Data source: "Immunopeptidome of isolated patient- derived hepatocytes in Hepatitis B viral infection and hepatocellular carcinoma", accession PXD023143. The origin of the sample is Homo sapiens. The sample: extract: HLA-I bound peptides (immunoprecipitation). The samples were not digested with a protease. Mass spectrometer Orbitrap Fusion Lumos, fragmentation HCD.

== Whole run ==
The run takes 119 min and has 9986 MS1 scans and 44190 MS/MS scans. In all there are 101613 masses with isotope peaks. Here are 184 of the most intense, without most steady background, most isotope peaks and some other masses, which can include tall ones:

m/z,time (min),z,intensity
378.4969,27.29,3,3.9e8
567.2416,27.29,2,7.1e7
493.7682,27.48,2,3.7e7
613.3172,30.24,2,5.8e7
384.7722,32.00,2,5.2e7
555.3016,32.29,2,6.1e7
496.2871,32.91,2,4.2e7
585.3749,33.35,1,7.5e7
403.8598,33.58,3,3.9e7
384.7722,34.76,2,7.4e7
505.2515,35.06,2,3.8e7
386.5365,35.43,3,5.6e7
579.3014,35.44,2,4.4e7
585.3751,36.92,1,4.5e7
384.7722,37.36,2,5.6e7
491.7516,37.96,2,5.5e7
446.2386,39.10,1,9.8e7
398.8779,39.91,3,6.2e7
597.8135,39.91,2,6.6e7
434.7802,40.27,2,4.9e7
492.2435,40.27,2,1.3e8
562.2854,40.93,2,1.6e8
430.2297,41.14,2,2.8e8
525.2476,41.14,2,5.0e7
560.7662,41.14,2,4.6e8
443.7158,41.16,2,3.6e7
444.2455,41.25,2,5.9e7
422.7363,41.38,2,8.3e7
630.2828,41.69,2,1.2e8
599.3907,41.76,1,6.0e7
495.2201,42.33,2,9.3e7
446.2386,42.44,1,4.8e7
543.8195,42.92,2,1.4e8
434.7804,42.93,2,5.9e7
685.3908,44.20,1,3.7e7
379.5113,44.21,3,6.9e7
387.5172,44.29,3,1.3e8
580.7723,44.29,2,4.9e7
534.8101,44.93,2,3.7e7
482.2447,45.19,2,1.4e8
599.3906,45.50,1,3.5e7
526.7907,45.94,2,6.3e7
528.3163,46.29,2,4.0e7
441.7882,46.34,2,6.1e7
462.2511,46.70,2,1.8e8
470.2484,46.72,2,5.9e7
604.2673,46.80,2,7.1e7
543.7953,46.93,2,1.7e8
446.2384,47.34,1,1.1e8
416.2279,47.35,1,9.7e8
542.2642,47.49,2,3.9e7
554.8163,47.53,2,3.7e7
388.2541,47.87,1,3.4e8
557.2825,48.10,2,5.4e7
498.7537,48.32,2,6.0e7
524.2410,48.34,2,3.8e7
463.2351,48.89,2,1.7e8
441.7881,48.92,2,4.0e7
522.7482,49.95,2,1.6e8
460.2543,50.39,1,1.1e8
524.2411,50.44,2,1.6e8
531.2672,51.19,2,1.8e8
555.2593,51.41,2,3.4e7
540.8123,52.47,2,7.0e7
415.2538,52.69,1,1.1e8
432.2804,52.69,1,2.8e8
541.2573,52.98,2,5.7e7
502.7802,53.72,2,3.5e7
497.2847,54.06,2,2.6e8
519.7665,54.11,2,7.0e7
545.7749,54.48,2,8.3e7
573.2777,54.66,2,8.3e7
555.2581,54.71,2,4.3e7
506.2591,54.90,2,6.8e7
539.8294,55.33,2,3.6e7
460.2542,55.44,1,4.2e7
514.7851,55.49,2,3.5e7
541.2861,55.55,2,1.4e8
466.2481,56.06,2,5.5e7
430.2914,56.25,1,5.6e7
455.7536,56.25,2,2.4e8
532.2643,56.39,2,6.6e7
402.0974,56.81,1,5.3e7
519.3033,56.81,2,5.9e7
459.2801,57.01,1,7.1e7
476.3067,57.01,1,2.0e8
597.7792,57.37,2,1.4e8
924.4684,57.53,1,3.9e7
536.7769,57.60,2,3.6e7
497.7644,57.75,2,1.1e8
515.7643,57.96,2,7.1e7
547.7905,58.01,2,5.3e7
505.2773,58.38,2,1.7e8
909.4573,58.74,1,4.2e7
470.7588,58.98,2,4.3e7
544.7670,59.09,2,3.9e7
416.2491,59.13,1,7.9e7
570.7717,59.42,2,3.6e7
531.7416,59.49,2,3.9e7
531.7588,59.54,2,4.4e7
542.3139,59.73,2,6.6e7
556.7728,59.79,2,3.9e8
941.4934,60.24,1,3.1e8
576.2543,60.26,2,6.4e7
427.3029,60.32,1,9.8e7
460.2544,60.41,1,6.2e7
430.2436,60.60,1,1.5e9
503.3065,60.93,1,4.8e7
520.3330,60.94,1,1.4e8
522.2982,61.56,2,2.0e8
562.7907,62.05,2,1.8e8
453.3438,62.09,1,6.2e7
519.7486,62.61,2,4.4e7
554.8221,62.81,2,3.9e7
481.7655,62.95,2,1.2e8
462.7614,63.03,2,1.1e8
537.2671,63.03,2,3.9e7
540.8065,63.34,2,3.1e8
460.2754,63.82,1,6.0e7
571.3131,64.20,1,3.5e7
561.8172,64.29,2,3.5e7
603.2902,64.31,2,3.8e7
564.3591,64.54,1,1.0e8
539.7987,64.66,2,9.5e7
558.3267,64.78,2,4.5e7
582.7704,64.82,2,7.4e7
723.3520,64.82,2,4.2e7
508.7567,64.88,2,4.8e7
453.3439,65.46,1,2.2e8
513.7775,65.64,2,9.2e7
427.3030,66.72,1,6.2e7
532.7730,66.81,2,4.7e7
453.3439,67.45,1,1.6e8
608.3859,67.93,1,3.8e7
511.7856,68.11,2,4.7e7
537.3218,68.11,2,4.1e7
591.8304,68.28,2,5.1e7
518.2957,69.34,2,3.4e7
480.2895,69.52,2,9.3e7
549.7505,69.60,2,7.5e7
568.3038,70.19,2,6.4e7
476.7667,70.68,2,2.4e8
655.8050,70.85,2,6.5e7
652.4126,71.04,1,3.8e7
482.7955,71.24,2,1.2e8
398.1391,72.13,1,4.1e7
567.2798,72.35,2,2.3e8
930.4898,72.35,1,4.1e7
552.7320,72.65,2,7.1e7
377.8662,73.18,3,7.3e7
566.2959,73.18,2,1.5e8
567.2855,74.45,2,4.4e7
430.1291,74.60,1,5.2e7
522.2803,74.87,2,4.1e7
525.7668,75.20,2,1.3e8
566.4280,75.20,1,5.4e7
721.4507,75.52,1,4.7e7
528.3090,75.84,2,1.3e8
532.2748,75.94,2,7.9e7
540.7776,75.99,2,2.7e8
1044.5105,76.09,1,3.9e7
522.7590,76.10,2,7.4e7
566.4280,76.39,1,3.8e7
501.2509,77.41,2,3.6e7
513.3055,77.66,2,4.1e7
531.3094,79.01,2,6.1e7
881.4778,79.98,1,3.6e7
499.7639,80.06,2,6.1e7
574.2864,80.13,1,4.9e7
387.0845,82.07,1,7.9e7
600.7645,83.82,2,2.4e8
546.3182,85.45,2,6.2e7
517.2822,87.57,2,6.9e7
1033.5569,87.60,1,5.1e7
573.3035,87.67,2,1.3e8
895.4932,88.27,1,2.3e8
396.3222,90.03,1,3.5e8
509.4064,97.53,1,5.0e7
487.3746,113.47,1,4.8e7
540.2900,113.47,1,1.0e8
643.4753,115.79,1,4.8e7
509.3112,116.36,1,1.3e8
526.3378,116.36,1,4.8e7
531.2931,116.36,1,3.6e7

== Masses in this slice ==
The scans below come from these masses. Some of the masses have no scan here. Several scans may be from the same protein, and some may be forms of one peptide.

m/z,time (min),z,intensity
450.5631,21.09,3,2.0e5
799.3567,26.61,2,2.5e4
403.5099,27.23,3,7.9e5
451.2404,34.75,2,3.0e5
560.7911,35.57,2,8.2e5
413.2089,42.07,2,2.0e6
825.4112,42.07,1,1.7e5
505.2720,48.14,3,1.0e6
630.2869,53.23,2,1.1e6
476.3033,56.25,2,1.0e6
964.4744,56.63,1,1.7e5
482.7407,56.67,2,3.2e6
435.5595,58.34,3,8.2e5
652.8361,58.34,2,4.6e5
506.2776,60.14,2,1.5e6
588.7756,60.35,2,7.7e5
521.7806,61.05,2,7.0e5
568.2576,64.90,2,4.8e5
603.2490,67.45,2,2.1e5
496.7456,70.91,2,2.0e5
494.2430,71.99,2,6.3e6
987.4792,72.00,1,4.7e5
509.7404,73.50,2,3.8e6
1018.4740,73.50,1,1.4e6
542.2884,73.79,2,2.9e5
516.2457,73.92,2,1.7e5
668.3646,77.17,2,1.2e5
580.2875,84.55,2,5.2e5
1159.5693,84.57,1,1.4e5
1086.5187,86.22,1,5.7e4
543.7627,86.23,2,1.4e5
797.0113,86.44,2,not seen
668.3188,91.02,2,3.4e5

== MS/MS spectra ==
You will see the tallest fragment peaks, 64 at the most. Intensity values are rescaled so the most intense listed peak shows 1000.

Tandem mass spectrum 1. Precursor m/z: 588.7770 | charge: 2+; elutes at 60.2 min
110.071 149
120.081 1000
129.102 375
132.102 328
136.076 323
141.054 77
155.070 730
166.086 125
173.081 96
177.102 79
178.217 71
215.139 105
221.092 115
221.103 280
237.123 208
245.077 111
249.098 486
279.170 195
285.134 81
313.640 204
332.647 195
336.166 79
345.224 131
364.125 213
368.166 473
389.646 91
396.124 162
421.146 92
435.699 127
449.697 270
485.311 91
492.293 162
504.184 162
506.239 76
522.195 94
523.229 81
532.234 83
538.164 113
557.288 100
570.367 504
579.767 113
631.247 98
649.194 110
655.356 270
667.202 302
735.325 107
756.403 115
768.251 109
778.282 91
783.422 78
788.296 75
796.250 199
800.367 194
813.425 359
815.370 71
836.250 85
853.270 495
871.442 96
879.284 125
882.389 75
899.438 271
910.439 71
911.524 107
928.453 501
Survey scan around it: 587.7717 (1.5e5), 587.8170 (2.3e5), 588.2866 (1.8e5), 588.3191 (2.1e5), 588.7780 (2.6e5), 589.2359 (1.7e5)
Suggested sequence: [-17.0265]-QHDGTYFGRL
P(correct): 0.99
Protein: Inter-alpha-trypsin inhibitor heavy chain H1 (ITIH1, P19827)
Fragment annotation: y1+ +L (132.102) | y3+ +GR (345.224) | y4+ +F (492.293) | y5+ +Y (655.356) | y6+ +T (756.403) | y7+ +G (813.425) | y8+ +D (928.453) | b2+ +[-17.0265]-QH (249.098) | b3+ +D (364.125) | b4+ +G (421.146) | b5+ +T (522.195) | b9++ (523.229) | y8-H2O+ (910.439) | b5-H2O+ (504.184) | a2+ (221.103) | prec-H2O++ (579.767) | immonium H (110.071) | immonium F (120.081) | immonium Y (136.076)

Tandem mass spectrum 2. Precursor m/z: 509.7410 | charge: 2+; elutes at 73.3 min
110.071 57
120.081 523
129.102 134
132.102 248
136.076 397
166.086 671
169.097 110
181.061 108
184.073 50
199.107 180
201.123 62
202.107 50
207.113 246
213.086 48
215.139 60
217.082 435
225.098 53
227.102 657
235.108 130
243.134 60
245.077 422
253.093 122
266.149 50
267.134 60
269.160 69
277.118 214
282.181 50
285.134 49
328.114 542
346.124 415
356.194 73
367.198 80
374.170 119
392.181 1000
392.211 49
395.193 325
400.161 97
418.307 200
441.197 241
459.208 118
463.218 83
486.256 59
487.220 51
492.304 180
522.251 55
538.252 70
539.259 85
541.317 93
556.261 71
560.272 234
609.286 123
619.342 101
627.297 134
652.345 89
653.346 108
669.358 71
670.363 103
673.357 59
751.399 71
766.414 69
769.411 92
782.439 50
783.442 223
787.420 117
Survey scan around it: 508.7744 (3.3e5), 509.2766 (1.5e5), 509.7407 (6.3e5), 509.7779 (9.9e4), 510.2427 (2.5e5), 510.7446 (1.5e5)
Suggested sequence: DETLPAPEF
P(correct): 0.99
Protein: Alpha-1B-glycoprotein (A1BG, P04217)
Fragment annotation: y1+ +F (166.086) | y3+ +PE (392.181) | y4+ +A (463.218) | y5+ +P (560.272) | y6+ +L (673.357) | b2+ +DE (245.077) | b3+ +T (346.124) | b4+ +L (459.208) | b5+ +P (556.261) | b6+ +A (627.297) | y2-H2O+ (277.118) | y3-H2O+ (374.170) | b3-H2O+ (328.114) | b4-H2O+ (441.197) | b5-H2O+ (538.252) | b6-H2O+ (609.286) | a2+ (217.082) | PA internal (169.097) | PE-CO internal (199.107) | TL internal (215.139) | PE internal (227.102) | PAP internal (266.149) | LPA internal (282.181) | PAPE internal (395.193) | immonium F (120.081)

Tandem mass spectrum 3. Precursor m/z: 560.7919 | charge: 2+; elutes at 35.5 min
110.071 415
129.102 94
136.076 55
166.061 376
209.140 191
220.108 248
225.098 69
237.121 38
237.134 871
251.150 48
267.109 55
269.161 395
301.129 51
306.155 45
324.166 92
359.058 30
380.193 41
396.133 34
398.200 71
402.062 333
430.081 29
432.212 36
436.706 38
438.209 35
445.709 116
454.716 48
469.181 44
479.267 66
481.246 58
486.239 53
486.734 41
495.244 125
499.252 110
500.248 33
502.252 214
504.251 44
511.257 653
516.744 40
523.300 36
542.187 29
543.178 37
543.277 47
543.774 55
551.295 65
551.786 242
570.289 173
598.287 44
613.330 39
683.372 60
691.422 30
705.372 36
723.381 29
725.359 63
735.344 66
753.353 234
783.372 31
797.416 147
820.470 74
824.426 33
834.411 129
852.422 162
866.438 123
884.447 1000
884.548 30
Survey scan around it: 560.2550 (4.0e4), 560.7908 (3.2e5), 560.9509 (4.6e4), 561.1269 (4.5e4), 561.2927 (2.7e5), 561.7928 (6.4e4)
Suggested sequence: VHSNIATEHI
P(correct): 0.99
Protein: Hydroxymethylglutaryl-CoA synthase, cytoplasmic (HMGCS1, Q01581)
Fragment annotation: y2+ +HI (269.161) | y3+ +E (398.200) | y4+ +T (499.252) | y5+ +A (570.289) | y6+ +I (683.372) | y7+ +N (797.416) | y8+ +S (884.447) | y9++ +H (511.257) | b2+ +VH (237.134) | b3+ +S (324.166) | b4+ +N (438.209) | b5+ +I (551.295) | b7+ +AT (723.381) | b8+ +E (852.422) | b9++ +H (495.244) | y2-H2O+ (251.150) | y3-H2O+ (380.193) | y8-H2O+ (866.438) | y9-H2O++ (502.252) | b3-H2O+ (306.155) | b7-H2O+ (705.372) | b8-H2O+ (834.411) | b9-H2O++ (486.239) | b9-NH3++ (486.734) | a2+ (209.140) | a5+ (523.300) | a8+ (824.426) | prec-H2O++ (551.786) | HS internal (225.098) | EH internal (267.109) | immonium H (110.071)

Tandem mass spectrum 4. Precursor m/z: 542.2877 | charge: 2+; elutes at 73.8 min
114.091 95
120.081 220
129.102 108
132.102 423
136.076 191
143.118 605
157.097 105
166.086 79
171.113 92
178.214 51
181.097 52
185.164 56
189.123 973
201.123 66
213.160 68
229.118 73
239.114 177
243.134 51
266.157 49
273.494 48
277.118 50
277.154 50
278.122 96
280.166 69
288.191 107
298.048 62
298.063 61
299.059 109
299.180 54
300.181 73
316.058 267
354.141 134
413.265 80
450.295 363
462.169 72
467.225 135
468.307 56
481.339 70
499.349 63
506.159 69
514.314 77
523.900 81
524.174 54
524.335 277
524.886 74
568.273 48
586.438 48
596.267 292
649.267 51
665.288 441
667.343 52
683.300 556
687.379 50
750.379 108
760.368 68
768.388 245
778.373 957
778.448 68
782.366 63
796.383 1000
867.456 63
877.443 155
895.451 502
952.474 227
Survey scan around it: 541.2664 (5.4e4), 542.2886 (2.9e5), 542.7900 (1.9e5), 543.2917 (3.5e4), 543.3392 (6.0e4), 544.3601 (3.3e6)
Suggested sequence: THDLESLVGI
P(correct): 0.99
Protein: Transmembrane protein 104 (TMEM104, Q8NE00)
Fragment annotation: y1+ +I (132.102) | y2+ +G (189.123) | y3+ +V (288.191) | b2+ +TH (239.114) | b3+ +D (354.141) | b4+ +L (467.225) | b5+ +E (596.267) | b6+ +S (683.300) | b7+ +L (796.383) | b8+ +V (895.451) | b9+ +G (952.474) | y1-H2O+ (114.091) | y2-H2O+ (171.113) | b6-H2O+ (665.288) | b7-H2O+ (778.373) | b8-H2O+ (877.443) | a5+ (568.273) | a7+ (768.388) | a8+ (867.456) | VG-CO internal (129.102) | VG internal (157.097) | LV-CO internal (185.164) | SL internal (201.123) | LV internal (213.160) | DL internal (229.118) | LE internal (243.134)

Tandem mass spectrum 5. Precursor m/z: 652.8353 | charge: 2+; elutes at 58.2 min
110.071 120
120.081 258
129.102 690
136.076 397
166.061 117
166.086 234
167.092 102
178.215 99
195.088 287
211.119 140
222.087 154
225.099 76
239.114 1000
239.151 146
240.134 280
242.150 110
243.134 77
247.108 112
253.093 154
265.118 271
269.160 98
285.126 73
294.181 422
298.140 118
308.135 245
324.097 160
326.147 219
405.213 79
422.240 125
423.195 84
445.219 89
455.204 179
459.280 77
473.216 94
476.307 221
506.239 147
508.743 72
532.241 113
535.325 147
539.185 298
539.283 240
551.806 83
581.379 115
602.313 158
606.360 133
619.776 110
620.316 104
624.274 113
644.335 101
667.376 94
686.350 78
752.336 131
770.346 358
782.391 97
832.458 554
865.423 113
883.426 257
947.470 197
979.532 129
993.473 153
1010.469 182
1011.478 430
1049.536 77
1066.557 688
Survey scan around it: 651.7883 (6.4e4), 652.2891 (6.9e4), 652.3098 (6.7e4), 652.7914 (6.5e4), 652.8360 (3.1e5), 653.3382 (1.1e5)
Suggested sequence: THSFPEALQKF
P(correct): 0.99
Protein: NAD kinase 2, mitochondrial (NADK2, Q4G0N4)
Fragment annotation: y1+ +F (166.086) | y2+ +K (294.181) | y3+ +Q (422.240) | y4+ +L (535.325) | y5+ +A (606.360) | y7+ +PE (832.458) | y8+ +F (979.532) | y9+ +S (1066.557) | y10++ +H (602.313) | b2+ +TH (239.114) | b3+ +S (326.147) | b4+ +F (473.216) | b7+ +PEA (770.346) | b8+ +L (883.426) | b9+ +Q (1011.478) | y3-NH3+ (405.213) | y9-NH3+ (1049.536) | b3-H2O+ (308.135) | b4-H2O+ (455.204) | b7-H2O+ (752.336) | b8-H2O+ (865.423) | b9-H2O+ (993.473) | a2+ (211.119) | a4+ (445.219) | HS internal (225.099) | LQ internal (242.150) | PEA internal (298.140) | PEALQ internal (539.283) | PEALQK internal (667.376) | immonium H (110.071) | immonium F (120.081)

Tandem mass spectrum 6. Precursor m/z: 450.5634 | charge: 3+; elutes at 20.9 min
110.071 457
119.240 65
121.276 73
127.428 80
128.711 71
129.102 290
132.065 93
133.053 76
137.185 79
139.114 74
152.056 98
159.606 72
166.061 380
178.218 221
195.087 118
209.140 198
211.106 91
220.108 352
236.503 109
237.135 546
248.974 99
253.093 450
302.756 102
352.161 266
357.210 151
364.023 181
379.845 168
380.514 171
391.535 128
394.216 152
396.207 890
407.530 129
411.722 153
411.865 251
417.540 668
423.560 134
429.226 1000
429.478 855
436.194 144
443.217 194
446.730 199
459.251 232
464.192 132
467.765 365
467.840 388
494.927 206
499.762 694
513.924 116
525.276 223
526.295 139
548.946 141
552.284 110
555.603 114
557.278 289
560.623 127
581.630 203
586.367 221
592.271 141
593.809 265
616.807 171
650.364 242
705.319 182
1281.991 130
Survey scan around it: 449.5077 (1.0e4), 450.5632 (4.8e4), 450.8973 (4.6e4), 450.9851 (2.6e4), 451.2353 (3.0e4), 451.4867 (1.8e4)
Suggested sequence: VHDPNHSKM[+15.9949]RL
P(correct): 0.90
Protein: KAT8 regulatory NSL complex subunit 1 (KANSL1, Q7Z3B3)
Fragment annotation: y5+ (650.364) | y6++ +H (394.216) | y8++ +PN (499.762) | y9++ +D (557.278) | y10+++ +H (417.540) | b2+ +VH (237.135) | b3+ +D (352.161) | y5-CH4SO+ (586.367) | y8-CH4SO++ (467.765) | y9-CH4SO++ (525.276) | y10-H2O++ (616.807) | a2+ (209.140) | PNHS internal (436.194) | HDPN internal (464.192) | immonium H (110.071)

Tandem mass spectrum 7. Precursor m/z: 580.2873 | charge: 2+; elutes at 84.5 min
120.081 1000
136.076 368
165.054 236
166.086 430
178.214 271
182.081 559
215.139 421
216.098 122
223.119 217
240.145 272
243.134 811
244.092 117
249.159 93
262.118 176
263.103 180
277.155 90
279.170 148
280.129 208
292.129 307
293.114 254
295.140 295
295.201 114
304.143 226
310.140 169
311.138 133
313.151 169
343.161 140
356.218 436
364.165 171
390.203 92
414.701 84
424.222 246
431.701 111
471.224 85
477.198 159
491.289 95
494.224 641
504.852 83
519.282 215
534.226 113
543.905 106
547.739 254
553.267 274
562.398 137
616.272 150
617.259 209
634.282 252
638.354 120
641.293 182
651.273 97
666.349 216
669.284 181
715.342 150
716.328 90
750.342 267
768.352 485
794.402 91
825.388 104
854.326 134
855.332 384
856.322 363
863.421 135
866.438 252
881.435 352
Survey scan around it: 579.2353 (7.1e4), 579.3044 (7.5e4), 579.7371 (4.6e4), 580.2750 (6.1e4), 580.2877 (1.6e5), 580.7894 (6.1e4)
Suggested sequence: LEIYFPSQY
P(correct): 0.99
Protein: Hydroxymethylglutaryl-CoA synthase, cytoplasmic (HMGCS1, Q01581)
Fragment annotation: y1+ +Y (182.081) | y2+ +Q (310.140) | y4+ +PS (494.224) | y5+ +F (641.293) | b2+ +LE (243.134) | b3+ +I (356.218) | b4+ +Y (519.282) | b5+ +F (666.349) | y2-H2O+ (292.129) | y2-NH3+ (293.114) | y4-NH3+ (477.198) | a2+ (215.139) | a4+ (491.289) | a5+ (638.354) | PSQ-H2O internal (295.140) | PSQ internal (313.151) | IYF internal (424.222) | EIYF internal (553.267) | immonium F (120.081) | immonium Y (136.076)

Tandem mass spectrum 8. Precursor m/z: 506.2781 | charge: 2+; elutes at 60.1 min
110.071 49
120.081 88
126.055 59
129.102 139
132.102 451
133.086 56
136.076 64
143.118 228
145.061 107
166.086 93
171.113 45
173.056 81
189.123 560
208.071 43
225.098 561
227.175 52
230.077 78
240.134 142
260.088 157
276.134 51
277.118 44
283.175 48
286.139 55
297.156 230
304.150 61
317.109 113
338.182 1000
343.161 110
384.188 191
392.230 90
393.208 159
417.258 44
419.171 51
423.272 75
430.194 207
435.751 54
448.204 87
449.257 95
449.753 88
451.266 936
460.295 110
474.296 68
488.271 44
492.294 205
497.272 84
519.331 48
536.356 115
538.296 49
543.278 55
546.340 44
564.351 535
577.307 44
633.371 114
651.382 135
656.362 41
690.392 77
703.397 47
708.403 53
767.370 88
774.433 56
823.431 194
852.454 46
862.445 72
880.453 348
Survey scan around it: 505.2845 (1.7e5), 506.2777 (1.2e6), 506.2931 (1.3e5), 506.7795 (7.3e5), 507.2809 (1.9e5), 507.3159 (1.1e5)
Suggested sequence: SHILISGDGL
P(correct): 0.99
Protein: STE20-related kinase adapter protein beta (STRADB, Q9C0K7)
Fragment annotation: y1+ +L (132.102) | y2+ +G (189.123) | y3+ +D (304.150) | y5+ +SG (448.204) | b2+ +SH (225.098) | b3+ +I (338.182) | b4+ +L (451.266) | b5+ +I (564.351) | b6+ +S (651.382) | b7+ +G (708.403) | b8+ +D (823.431) | b9+ +G (880.453) | y2-H2O+ (171.113) | y3-H2O+ (286.139) | y4-H2O+ (343.161) | y5-H2O+ (430.194) | y6-H2O+ (543.278) | y7-H2O+ (656.362) | b5-H2O+ (546.340) | b6-H2O+ (633.371) | b7-H2O+ (690.392) | b9-H2O+ (862.445) | a4+ (423.272) | a5+ (536.356) | a9+ (852.454) | prec-H2O++ (497.272) | SG internal (145.061) | GD internal (173.056) | IL internal (227.175) | GDG internal (230.077) | SGD internal (260.088) | SGDG internal (317.109) | immonium H (110.071)

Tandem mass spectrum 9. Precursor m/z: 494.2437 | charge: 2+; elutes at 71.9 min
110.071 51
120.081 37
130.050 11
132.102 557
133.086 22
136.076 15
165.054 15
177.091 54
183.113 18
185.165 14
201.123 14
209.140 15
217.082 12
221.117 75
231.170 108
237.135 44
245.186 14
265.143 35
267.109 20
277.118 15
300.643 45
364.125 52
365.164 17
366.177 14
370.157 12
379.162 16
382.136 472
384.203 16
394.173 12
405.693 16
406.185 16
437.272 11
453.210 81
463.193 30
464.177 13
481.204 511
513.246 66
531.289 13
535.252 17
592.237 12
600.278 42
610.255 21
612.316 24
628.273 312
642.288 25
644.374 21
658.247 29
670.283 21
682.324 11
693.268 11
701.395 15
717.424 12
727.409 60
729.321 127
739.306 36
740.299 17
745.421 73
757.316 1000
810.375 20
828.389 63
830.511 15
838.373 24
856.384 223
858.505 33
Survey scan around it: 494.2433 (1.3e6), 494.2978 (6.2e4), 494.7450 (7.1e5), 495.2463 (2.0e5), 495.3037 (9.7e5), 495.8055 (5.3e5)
Suggested sequence: DEHVFEVI
P(correct): 0.99
Protein: Epoxide hydrolase 1 (EPHX1, P07099)
Fragment annotation: y1+ +I (132.102) | y2+ +V (231.170) | b3+ +DEH (382.136) | b4+ +V (481.204) | b5+ +F (628.273) | b6+ +E (757.316) | b6++ (379.162) | b7+ +V (856.384) | b3-H2O+ (364.125) | b4-H2O+ (463.193) | b6-H2O+ (739.306) | b6-H2O++ (370.157) | b7-H2O+ (838.373) | a2+ (217.082) | a4+ (453.210) | a5+ (600.278) | a6+ (729.321) | a7+ (828.389) | HV-CO internal (209.140) | HV internal (237.135) | EH internal (267.109) | FE internal (277.118) | EHV internal (366.177) | HVF internal (384.203) | EHVF internal (513.246) | immonium H (110.071) | immonium F (120.081)

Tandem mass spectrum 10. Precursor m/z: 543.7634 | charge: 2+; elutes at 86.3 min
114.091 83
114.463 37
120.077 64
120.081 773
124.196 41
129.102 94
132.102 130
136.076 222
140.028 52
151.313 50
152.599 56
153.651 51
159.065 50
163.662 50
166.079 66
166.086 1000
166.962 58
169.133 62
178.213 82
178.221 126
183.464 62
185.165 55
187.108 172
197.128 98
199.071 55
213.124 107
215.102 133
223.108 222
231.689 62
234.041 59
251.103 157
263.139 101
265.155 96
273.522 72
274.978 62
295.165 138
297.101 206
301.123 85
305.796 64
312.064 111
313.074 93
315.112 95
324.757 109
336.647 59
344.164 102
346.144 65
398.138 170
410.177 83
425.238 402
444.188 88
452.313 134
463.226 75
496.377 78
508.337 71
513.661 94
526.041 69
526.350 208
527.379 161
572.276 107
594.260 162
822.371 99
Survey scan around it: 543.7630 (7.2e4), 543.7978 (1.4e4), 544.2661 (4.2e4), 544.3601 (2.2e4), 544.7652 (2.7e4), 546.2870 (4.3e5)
Suggested sequence: SYM[+15.9949]PVIDVF
P(correct): 0.99
Protein: C2 domain-containing protein 3 (C2CD3, Q4AC94)
Fragment annotation: y1+ +F (166.086) | y2+ +V (265.155) | b2+ +SY (251.103) | b3+ +M[+15.9949] (398.138) | b5+ +PV (594.260) | b7+ +ID (822.371) | a2+ (223.108) | M[+15.9949]PV internal (344.164) | PVID internal (425.238) | immonium F (120.081) | immonium Y (136.076)

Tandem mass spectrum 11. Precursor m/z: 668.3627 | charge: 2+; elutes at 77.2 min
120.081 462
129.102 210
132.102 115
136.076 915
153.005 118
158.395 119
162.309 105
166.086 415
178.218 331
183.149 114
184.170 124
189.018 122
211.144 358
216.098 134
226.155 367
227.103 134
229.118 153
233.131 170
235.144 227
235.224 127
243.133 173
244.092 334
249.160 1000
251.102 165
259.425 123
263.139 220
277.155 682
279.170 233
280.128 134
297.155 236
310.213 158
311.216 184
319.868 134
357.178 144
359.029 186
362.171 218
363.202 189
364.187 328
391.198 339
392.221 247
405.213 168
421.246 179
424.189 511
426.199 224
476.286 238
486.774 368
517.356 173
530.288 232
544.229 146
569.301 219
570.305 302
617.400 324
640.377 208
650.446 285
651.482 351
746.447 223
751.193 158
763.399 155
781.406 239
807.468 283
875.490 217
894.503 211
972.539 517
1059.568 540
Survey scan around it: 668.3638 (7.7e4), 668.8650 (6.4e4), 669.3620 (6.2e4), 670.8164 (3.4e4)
Suggested sequence: LYSPEEPKILF
P(correct): 0.99
Protein: NAD kinase 2, mitochondrial (NADK2, Q4G0N4)
Fragment annotation: y1+ +F (166.086) | y2+ +L (279.170) | y5+ +PKI (617.400) | y6+ +E (746.447) | y7+ +E (875.490) | y8+ +P (972.539) | y8++ (486.774) | y9+ +S (1059.568) | y9++ (530.288) | b2+ +LY (277.155) | b3+ +S (364.187) | a2+ (249.160) | immonium F (120.081) | immonium Y (136.076)

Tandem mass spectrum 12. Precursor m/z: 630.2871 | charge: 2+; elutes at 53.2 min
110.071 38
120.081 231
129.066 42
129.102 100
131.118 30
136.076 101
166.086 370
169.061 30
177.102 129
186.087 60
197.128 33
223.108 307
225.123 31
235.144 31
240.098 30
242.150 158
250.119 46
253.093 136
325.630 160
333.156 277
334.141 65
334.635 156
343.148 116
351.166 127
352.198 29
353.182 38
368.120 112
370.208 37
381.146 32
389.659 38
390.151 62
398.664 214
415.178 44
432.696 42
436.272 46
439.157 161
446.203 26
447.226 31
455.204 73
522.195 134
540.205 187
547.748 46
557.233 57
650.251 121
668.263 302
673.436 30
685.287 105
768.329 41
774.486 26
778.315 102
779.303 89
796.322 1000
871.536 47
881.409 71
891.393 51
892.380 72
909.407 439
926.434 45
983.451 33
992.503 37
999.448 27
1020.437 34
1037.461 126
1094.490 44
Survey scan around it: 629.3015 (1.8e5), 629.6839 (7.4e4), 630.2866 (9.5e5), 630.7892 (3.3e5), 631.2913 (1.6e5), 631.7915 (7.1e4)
Suggested sequence: DHDATQQLQGF
P(correct): 0.99
Protein: Inter-alpha-trypsin inhibitor heavy chain H1 (ITIH1, P19827)
Fragment annotation: y1+ +F (166.086) | y2+ +G (223.108) | y3+ +Q (351.166) | b2+ +DH (253.093) | b3+ +D (368.120) | b4+ +A (439.157) | b5+ +T (540.205) | b6+ +Q (668.263) | b6++ (334.635) | b7+ +Q (796.322) | b7++ (398.664) | b8+ +L (909.407) | b8++ (455.204) | b9+ +Q (1037.461) | b10+ +G (1094.490) | b10++ (547.748) | y3-H2O+ (333.156) | y3-NH3+ (334.141) | y4-NH3+ (447.226) | b5-H2O+ (522.195) | b6-H2O+ (650.251) | b6-H2O++ (325.630) | b7-H2O+ (778.315) | b7-NH3+ (779.303) | b7-H2O++ (389.659) | b7-NH3++ (390.151) | b8-H2O+ (891.393) | b8-NH3+ (892.380) | b8-H2O++ (446.203) | b9-NH3+ (1020.437) | a7+ (768.329) | a8+ (881.409) | QG internal (186.087) | QL internal (242.150) | QQL internal (370.208) | immonium H (110.071) | immonium F (120.081)

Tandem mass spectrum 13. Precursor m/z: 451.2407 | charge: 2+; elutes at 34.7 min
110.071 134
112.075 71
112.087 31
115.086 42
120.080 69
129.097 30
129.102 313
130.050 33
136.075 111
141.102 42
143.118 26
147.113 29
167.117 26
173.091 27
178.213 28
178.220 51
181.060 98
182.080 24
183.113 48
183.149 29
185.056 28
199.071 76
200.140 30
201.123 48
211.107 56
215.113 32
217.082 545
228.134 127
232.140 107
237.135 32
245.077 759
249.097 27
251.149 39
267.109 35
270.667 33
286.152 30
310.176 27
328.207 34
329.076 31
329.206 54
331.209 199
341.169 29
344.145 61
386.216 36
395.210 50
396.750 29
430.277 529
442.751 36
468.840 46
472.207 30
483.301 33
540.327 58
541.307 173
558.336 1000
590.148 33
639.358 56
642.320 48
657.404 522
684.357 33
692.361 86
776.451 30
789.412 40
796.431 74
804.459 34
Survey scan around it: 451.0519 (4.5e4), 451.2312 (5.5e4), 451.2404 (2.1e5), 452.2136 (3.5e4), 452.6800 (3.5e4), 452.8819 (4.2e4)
Suggested sequence: DEVQVVRG
P(correct): 0.99
Protein: Large ribosomal subunit protein uL24 (RPL26, P61254) (or a close relative)
Fragment annotation: y2+ +RG (232.140) | y3+ +V (331.209) | y4+ +V (430.277) | y5+ +Q (558.336) | y6+ +V (657.404) | y6++ (329.206) | b2+ +DE (245.077) | b3+ +V (344.145) | b4+ +Q (472.207) | y2-NH3+ (215.113) | y5-NH3+ (541.307) | a2+ (217.082) | VQ-CO internal (200.140) | VQ internal (228.134) | QVVR internal (483.301) | immonium R-NH3 (112.087)

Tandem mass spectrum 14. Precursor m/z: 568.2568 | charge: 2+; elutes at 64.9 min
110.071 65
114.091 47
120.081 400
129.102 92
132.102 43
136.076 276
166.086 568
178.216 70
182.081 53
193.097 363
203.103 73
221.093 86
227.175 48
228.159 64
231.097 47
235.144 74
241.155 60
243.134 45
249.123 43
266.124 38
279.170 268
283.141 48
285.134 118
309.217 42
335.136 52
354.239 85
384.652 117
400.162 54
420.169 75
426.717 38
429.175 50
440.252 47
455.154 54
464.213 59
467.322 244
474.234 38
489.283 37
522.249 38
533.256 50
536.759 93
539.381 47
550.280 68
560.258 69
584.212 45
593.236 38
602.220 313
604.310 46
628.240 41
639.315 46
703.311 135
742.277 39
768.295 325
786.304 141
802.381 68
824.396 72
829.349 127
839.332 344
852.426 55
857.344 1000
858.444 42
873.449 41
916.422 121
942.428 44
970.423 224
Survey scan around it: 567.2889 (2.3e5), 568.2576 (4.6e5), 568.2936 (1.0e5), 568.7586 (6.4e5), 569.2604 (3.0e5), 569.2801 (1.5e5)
Suggested sequence: FHDSDPSALF
P(correct): 0.99
Protein: Tribbles homolog 1 (TRIB1, Q96RU8)
Fragment annotation: y1+ +F (166.086) | y2+ +L (279.170) | b2+ +FH (285.134) | b3+ +D (400.162) | b5+ +SD (602.220) | b7+ +PS (786.304) | b8+ +A (857.344) | b8++ (429.175) | b9+ +L (970.423) | b5-H2O+ (584.212) | b7-H2O+ (768.295) | b7-H2O++ (384.652) | b8-H2O+ (839.332) | b8-H2O++ (420.169) | a8+ (829.349) | a9+ (942.428) | HDSD internal (455.154) | immonium H (110.071) | immonium F (120.081)
Apparently also in the isolation window: GYNVKFDM[+15.9949]F, charge 2, m/z 568.76; its peaks: b2+ (221.093) | b3+ (335.136) | y5+ (703.311) | y6+ (802.381) | b7+ (824.396) | y7+ (916.422)

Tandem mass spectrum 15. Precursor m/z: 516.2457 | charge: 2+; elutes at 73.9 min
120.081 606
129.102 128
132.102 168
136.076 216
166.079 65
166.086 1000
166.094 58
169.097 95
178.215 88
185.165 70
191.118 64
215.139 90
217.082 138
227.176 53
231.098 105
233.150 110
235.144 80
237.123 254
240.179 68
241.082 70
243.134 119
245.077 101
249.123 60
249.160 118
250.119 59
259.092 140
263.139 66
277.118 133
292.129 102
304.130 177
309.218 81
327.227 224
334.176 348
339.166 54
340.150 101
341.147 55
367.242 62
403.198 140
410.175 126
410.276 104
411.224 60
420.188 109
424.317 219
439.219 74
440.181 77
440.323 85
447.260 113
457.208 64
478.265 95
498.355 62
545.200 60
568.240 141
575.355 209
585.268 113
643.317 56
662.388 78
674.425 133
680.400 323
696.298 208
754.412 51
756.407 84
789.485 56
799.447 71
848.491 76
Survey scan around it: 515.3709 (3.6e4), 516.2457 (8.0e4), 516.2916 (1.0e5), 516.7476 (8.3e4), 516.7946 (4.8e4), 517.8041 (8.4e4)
Suggested sequence: FEYQQVAF
P(correct): 0.99
Protein: Elongator complex protein 2 (ELP2, Q6IA86)
Fragment annotation: y1+ +F (166.086) | y2+ +A (237.123) | b2+ +FE (277.118) | b3+ +Y (440.181) | b4+ +Q (568.240) | b5+ +Q (696.298) | a2+ (249.123) | YQQ internal (420.188) | immonium F (120.081) | immonium Y (136.076)
Apparently also in the isolation window: EEVVKLPAF, charge 2, m/z 516.29; its peaks: b2+ (259.092) | y3+ (334.176) | y4+ (447.260) | y5+ (575.355) | y6+ (674.425)

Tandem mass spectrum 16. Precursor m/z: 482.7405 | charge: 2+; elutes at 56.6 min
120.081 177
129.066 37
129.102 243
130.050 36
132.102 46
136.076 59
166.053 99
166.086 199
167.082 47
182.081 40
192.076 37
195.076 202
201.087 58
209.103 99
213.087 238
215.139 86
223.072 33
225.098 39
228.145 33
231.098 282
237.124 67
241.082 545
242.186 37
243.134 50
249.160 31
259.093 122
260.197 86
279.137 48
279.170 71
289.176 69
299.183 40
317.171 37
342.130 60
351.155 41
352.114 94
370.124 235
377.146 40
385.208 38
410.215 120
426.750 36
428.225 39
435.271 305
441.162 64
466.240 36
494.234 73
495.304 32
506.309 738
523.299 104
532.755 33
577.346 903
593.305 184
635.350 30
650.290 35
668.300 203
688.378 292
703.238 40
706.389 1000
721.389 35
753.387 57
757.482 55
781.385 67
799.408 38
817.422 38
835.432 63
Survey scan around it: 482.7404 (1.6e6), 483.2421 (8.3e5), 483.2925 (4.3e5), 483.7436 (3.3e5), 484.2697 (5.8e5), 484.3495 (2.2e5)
Suggested sequence: EEEAARLF
P(correct): 0.99
Protein: Tribbles homolog 1 (TRIB1, Q96RU8) (or a close relative)
Fragment annotation: y1+ +F (166.086) | y2+ +L (279.170) | y3+ +R (435.271) | y4+ +A (506.309) | y5+ +A (577.346) | y5++ (289.176) | y6+ +E (706.389) | y7+ +E (835.432) | b2+ +EE (259.093) | y6-H2O+ (688.378) | y7-H2O+ (817.422) | b2-H2O+ (241.082) | b3-H2O+ (370.124) | b4-H2O+ (441.162) | b6-H2O+ (668.300) | b7-H2O+ (781.385) | a2+ (231.098) | EA internal (201.087) | AR internal (228.145) | AAR internal (299.183) | EAAR internal (428.225) | immonium F (120.081)

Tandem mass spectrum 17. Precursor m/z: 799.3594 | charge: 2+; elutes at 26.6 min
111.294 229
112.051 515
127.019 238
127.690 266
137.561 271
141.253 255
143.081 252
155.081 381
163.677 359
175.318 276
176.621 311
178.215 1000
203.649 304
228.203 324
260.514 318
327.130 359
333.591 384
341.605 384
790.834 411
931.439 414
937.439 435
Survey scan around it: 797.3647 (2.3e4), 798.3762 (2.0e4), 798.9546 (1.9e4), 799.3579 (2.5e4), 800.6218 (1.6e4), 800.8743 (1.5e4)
Suggested sequence: unidentified

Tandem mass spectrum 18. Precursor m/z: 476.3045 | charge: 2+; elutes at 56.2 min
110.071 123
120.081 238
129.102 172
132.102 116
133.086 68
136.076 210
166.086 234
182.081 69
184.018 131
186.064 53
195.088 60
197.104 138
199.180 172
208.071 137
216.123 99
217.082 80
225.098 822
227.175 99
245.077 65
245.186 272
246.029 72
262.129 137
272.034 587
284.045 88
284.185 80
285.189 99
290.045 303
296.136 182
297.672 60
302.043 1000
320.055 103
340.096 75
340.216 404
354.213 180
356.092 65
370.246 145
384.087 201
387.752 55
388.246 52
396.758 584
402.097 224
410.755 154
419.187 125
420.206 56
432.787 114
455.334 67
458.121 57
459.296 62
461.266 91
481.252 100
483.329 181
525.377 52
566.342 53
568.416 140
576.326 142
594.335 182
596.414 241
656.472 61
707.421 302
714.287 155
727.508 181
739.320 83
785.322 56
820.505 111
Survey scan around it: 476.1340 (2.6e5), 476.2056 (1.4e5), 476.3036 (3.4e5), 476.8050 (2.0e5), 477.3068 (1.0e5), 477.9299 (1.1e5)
Suggested sequence: SHAGKILLI
P(correct): 0.99
Protein: UDP-glucuronosyltransferase 1A1 (UGT1A1, P22309)
Fragment annotation: y1+ +I (132.102) | y2+ +L (245.186) | y6+ (656.472) | y7+ +A (727.508) | y8++ +H (432.787) | b2+ +SH (225.098) | b3+ +A (296.136) | b5+ +GK (481.252) | b6+ +I (594.335) | b6++ (297.672) | b7+ +L (707.421) | b7++ (354.213) | b8+ +L (820.505) | b8++ (410.755) | y2-H2O+ (227.175) | b6-H2O+ (576.326) | a2+ (197.104) | a6+ (566.342) | AGKI internal (370.246) | immonium H (110.071)

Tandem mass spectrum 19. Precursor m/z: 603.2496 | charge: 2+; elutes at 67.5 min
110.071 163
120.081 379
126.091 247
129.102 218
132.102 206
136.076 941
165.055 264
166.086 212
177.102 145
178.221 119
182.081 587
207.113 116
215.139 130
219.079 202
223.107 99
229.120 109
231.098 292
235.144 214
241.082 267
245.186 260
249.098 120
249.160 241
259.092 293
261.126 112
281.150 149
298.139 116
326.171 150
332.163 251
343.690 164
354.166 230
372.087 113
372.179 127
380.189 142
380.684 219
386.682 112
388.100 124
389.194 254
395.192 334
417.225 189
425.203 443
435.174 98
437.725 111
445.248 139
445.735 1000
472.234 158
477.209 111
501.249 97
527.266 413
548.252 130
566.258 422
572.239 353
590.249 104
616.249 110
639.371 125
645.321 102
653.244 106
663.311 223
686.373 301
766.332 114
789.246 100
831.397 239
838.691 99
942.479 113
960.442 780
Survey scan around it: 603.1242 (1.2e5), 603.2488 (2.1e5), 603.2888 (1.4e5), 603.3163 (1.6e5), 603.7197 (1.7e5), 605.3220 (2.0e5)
Suggested sequence: not identified
A peptide near this m/z would explain some peaks: EHLDAPPAELL, charge 2, m/z 602.81; its peaks: y1+ (132.102) | y2+ (245.186) | b5+ (566.258) | y6+ (639.371) | b6+ (663.311) | b8+ (831.397) | b9+ (960.442)

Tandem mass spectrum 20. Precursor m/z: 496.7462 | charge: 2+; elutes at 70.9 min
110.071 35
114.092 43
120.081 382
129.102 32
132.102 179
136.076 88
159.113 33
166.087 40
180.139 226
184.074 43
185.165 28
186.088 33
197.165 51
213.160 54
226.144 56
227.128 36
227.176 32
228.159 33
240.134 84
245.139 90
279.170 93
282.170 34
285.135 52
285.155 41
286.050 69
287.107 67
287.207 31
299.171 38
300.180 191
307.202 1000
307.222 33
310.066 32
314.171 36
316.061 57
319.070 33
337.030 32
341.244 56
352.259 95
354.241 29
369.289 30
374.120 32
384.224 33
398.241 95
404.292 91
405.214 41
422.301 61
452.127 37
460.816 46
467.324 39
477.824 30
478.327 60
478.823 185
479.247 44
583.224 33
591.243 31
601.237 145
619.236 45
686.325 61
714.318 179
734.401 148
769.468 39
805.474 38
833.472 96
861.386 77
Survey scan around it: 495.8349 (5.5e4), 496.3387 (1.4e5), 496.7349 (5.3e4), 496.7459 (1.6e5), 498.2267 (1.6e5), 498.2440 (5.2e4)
Suggested sequence: FHSNDLFL
P(correct): 0.75
Protein: GTPase IMAP family member 5 (GIMAP5, Q96F15), if the peptide is right
Fragment annotation: y1+ +L (132.102) | y2+ +F (279.170) | b2+ +FH (285.135) | b5+ +SND (601.237) | b6+ +L (714.318) | b7+ +F (861.386) | y1-H2O+ (114.092) | b5-H2O+ (583.224) | a6+ (686.325) | immonium H (110.071) | immonium F (120.081)

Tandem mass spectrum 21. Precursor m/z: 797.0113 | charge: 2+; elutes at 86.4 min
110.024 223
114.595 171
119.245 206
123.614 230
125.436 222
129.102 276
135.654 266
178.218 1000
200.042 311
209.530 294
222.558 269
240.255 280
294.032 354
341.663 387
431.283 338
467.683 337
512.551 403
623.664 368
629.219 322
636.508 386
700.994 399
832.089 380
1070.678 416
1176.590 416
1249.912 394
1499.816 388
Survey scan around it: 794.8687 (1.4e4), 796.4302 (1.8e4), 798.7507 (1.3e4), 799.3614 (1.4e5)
Suggested sequence: unidentified

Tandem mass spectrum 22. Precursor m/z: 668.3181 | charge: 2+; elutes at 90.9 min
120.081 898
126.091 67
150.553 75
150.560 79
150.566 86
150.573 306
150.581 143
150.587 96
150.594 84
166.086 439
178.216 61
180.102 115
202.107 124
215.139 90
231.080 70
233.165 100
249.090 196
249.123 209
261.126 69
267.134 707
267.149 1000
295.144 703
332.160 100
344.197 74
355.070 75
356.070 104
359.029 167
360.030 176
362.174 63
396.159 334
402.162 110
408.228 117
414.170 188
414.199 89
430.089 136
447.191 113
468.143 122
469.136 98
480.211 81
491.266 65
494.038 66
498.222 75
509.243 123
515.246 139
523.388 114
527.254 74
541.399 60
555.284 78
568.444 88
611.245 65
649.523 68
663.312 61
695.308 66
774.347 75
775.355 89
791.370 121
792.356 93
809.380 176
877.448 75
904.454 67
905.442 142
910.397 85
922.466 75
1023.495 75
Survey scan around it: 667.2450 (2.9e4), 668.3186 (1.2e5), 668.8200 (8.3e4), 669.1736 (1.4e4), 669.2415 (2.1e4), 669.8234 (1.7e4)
Suggested sequence: FFLTNGEIM[+15.9949]TF
P(correct): 0.99
Protein: Mannose-binding protein C (MBL2, P11226)
Fragment annotation: y1+ +F (166.086) | y2+ +T (267.134) | y3+ +M[+15.9949] (414.170) | y4+ +I (527.254) | b2+ +FF (295.144) | b3+ +L (408.228) | b7+ (809.380) | b8+ +I (922.466) | y2-H2O+ (249.123) | y3-H2O+ (396.159) | y4-H2O+ (509.243) | y6-H2O+ (695.308) | y8-H2O+ (910.397) | b4-H2O+ (491.266) | b6-NH3+ (663.312) | b7-H2O+ (791.370) | b7-NH3+ (792.356) | b8-H2O+ (904.454) | b8-NH3+ (905.442) | a2+ (267.149) | LT internal (215.139) | M[+15.9949]T-H2O internal (231.080) | M[+15.9949]T internal (249.090) | IM[+15.9949] internal (261.126) | IM[+15.9949]T internal (362.174) | TNGE internal (402.162) | NGEI internal (414.199) | GEIM[+15.9949] internal (447.191) | immonium F (120.081)

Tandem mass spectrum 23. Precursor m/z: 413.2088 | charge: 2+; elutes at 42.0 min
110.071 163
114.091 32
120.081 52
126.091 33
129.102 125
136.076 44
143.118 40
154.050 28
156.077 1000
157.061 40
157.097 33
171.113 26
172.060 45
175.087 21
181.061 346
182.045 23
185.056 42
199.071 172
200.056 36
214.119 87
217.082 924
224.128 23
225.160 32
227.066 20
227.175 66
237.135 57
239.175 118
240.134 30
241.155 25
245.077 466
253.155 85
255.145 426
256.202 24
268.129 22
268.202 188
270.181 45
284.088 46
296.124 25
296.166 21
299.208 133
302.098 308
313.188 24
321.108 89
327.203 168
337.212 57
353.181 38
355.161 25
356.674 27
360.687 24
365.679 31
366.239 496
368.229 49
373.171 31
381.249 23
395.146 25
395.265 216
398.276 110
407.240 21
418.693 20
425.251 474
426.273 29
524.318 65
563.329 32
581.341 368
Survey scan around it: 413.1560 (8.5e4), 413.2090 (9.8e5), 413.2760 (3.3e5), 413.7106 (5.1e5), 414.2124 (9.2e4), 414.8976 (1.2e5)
Suggested sequence: DEGVGLVH
P(correct): 0.99
Protein: Hydroxymethylglutaryl-CoA synthase, cytoplasmic (HMGCS1, Q01581)
Fragment annotation: y1+ +H (156.077) | y2+ +V (255.145) | y3+ +L (368.229) | y4+ +G (425.251) | y5+ +V (524.318) | y6+ +G (581.341) | b2+ +DE (245.077) | b3+ +G (302.098) | y2-H2O+ (237.135) | y4-H2O+ (407.240) | b2-H2O+ (227.066) | b3-H2O+ (284.088) | a2+ (217.082) | GV-CO internal (129.102) | GL-CO internal (143.118) | GV internal (157.097) | GL internal (171.113) | GVG internal (214.119) | VGL internal (270.181) | GVGL internal (327.203) | immonium H (110.071)

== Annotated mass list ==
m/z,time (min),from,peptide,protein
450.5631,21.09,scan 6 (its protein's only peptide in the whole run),VHDPNHSKM[+15.9949]RL,KANSL1 (rests on one peptide)
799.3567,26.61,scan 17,unassigned,-
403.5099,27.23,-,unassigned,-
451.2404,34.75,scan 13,DEVQVVRG,RPL26 (or a close relative)
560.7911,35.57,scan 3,VHSNIATEHI,HMGCS1
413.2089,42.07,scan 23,DEGVGLVH,HMGCS1
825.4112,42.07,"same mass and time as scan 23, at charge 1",DEGVGLVH,HMGCS1
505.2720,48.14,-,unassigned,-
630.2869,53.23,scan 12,DHDATQQLQGF,ITIH1
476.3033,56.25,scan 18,SHAGKILLI,UGT1A1
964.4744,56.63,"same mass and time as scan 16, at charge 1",EEEAARLF,TRIB1 (or a close relative)
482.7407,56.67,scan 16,EEEAARLF,TRIB1 (or a close relative)
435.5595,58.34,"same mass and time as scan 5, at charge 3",THSFPEALQKF,NADK2
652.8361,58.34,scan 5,THSFPEALQKF,NADK2
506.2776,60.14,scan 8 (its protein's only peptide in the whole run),SHILISGDGL,STRADB (rests on one peptide)
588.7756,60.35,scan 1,[-17.0265]-QHDGTYFGRL,ITIH1
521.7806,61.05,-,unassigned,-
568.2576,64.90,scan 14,FHDSDPSALF,TRIB1
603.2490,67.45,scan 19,unassigned,-
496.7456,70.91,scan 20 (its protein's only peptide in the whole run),FHSNDLFL (uncertain),"GIMAP5, if the peptide is right (rests on one peptide)"
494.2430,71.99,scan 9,DEHVFEVI,EPHX1
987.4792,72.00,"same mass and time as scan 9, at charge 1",DEHVFEVI,EPHX1
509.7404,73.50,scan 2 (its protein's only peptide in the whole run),DETLPAPEF,A1BG (rests on one peptide)
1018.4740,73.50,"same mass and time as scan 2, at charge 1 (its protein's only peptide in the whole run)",DETLPAPEF,A1BG (rests on one peptide)
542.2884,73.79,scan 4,THDLESLVGI,TMEM104
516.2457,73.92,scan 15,FEYQQVAF,ELP2
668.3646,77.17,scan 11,LYSPEEPKILF,NADK2
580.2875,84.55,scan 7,LEIYFPSQY,HMGCS1
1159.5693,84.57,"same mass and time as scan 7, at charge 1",LEIYFPSQY,HMGCS1
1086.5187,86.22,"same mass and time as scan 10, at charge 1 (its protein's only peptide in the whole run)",SYM[+15.9949]PVIDVF,C2CD3 (rests on one peptide)
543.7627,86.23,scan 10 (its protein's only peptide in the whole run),SYM[+15.9949]PVIDVF,C2CD3 (rests on one peptide)
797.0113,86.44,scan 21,unassigned,-
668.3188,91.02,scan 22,FFLTNGEIM[+15.9949]TF,MBL2

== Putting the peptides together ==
- Scans 1 and 12: 2 peptides of Inter-alpha-trypsin inhibitor heavy chain H1 (ITIH1, P19827). These scans cover residues 461-471 and 724-733 of its 911 residues.
- Scans 3, 7 and 23: 3 peptides of Hydroxymethylglutaryl-CoA synthase, cytoplasmic (HMGCS1, Q01581). These scans cover residues 22-30 and 478-493 of its 520 residues.
- Scans 5 and 11: 2 peptides of NAD kinase 2, mitochondrial (NADK2, Q4G0N4). These scans cover residues 199-209 and 365-375 of its 442 residues.
- Scans 14 and 16: 2 peptides of Tribbles homolog 1 (TRIB1, Q96RU8). These scans cover residues 179-186 and 284-293 of its 372 residues. 1 of the peptides could also come from a close relative.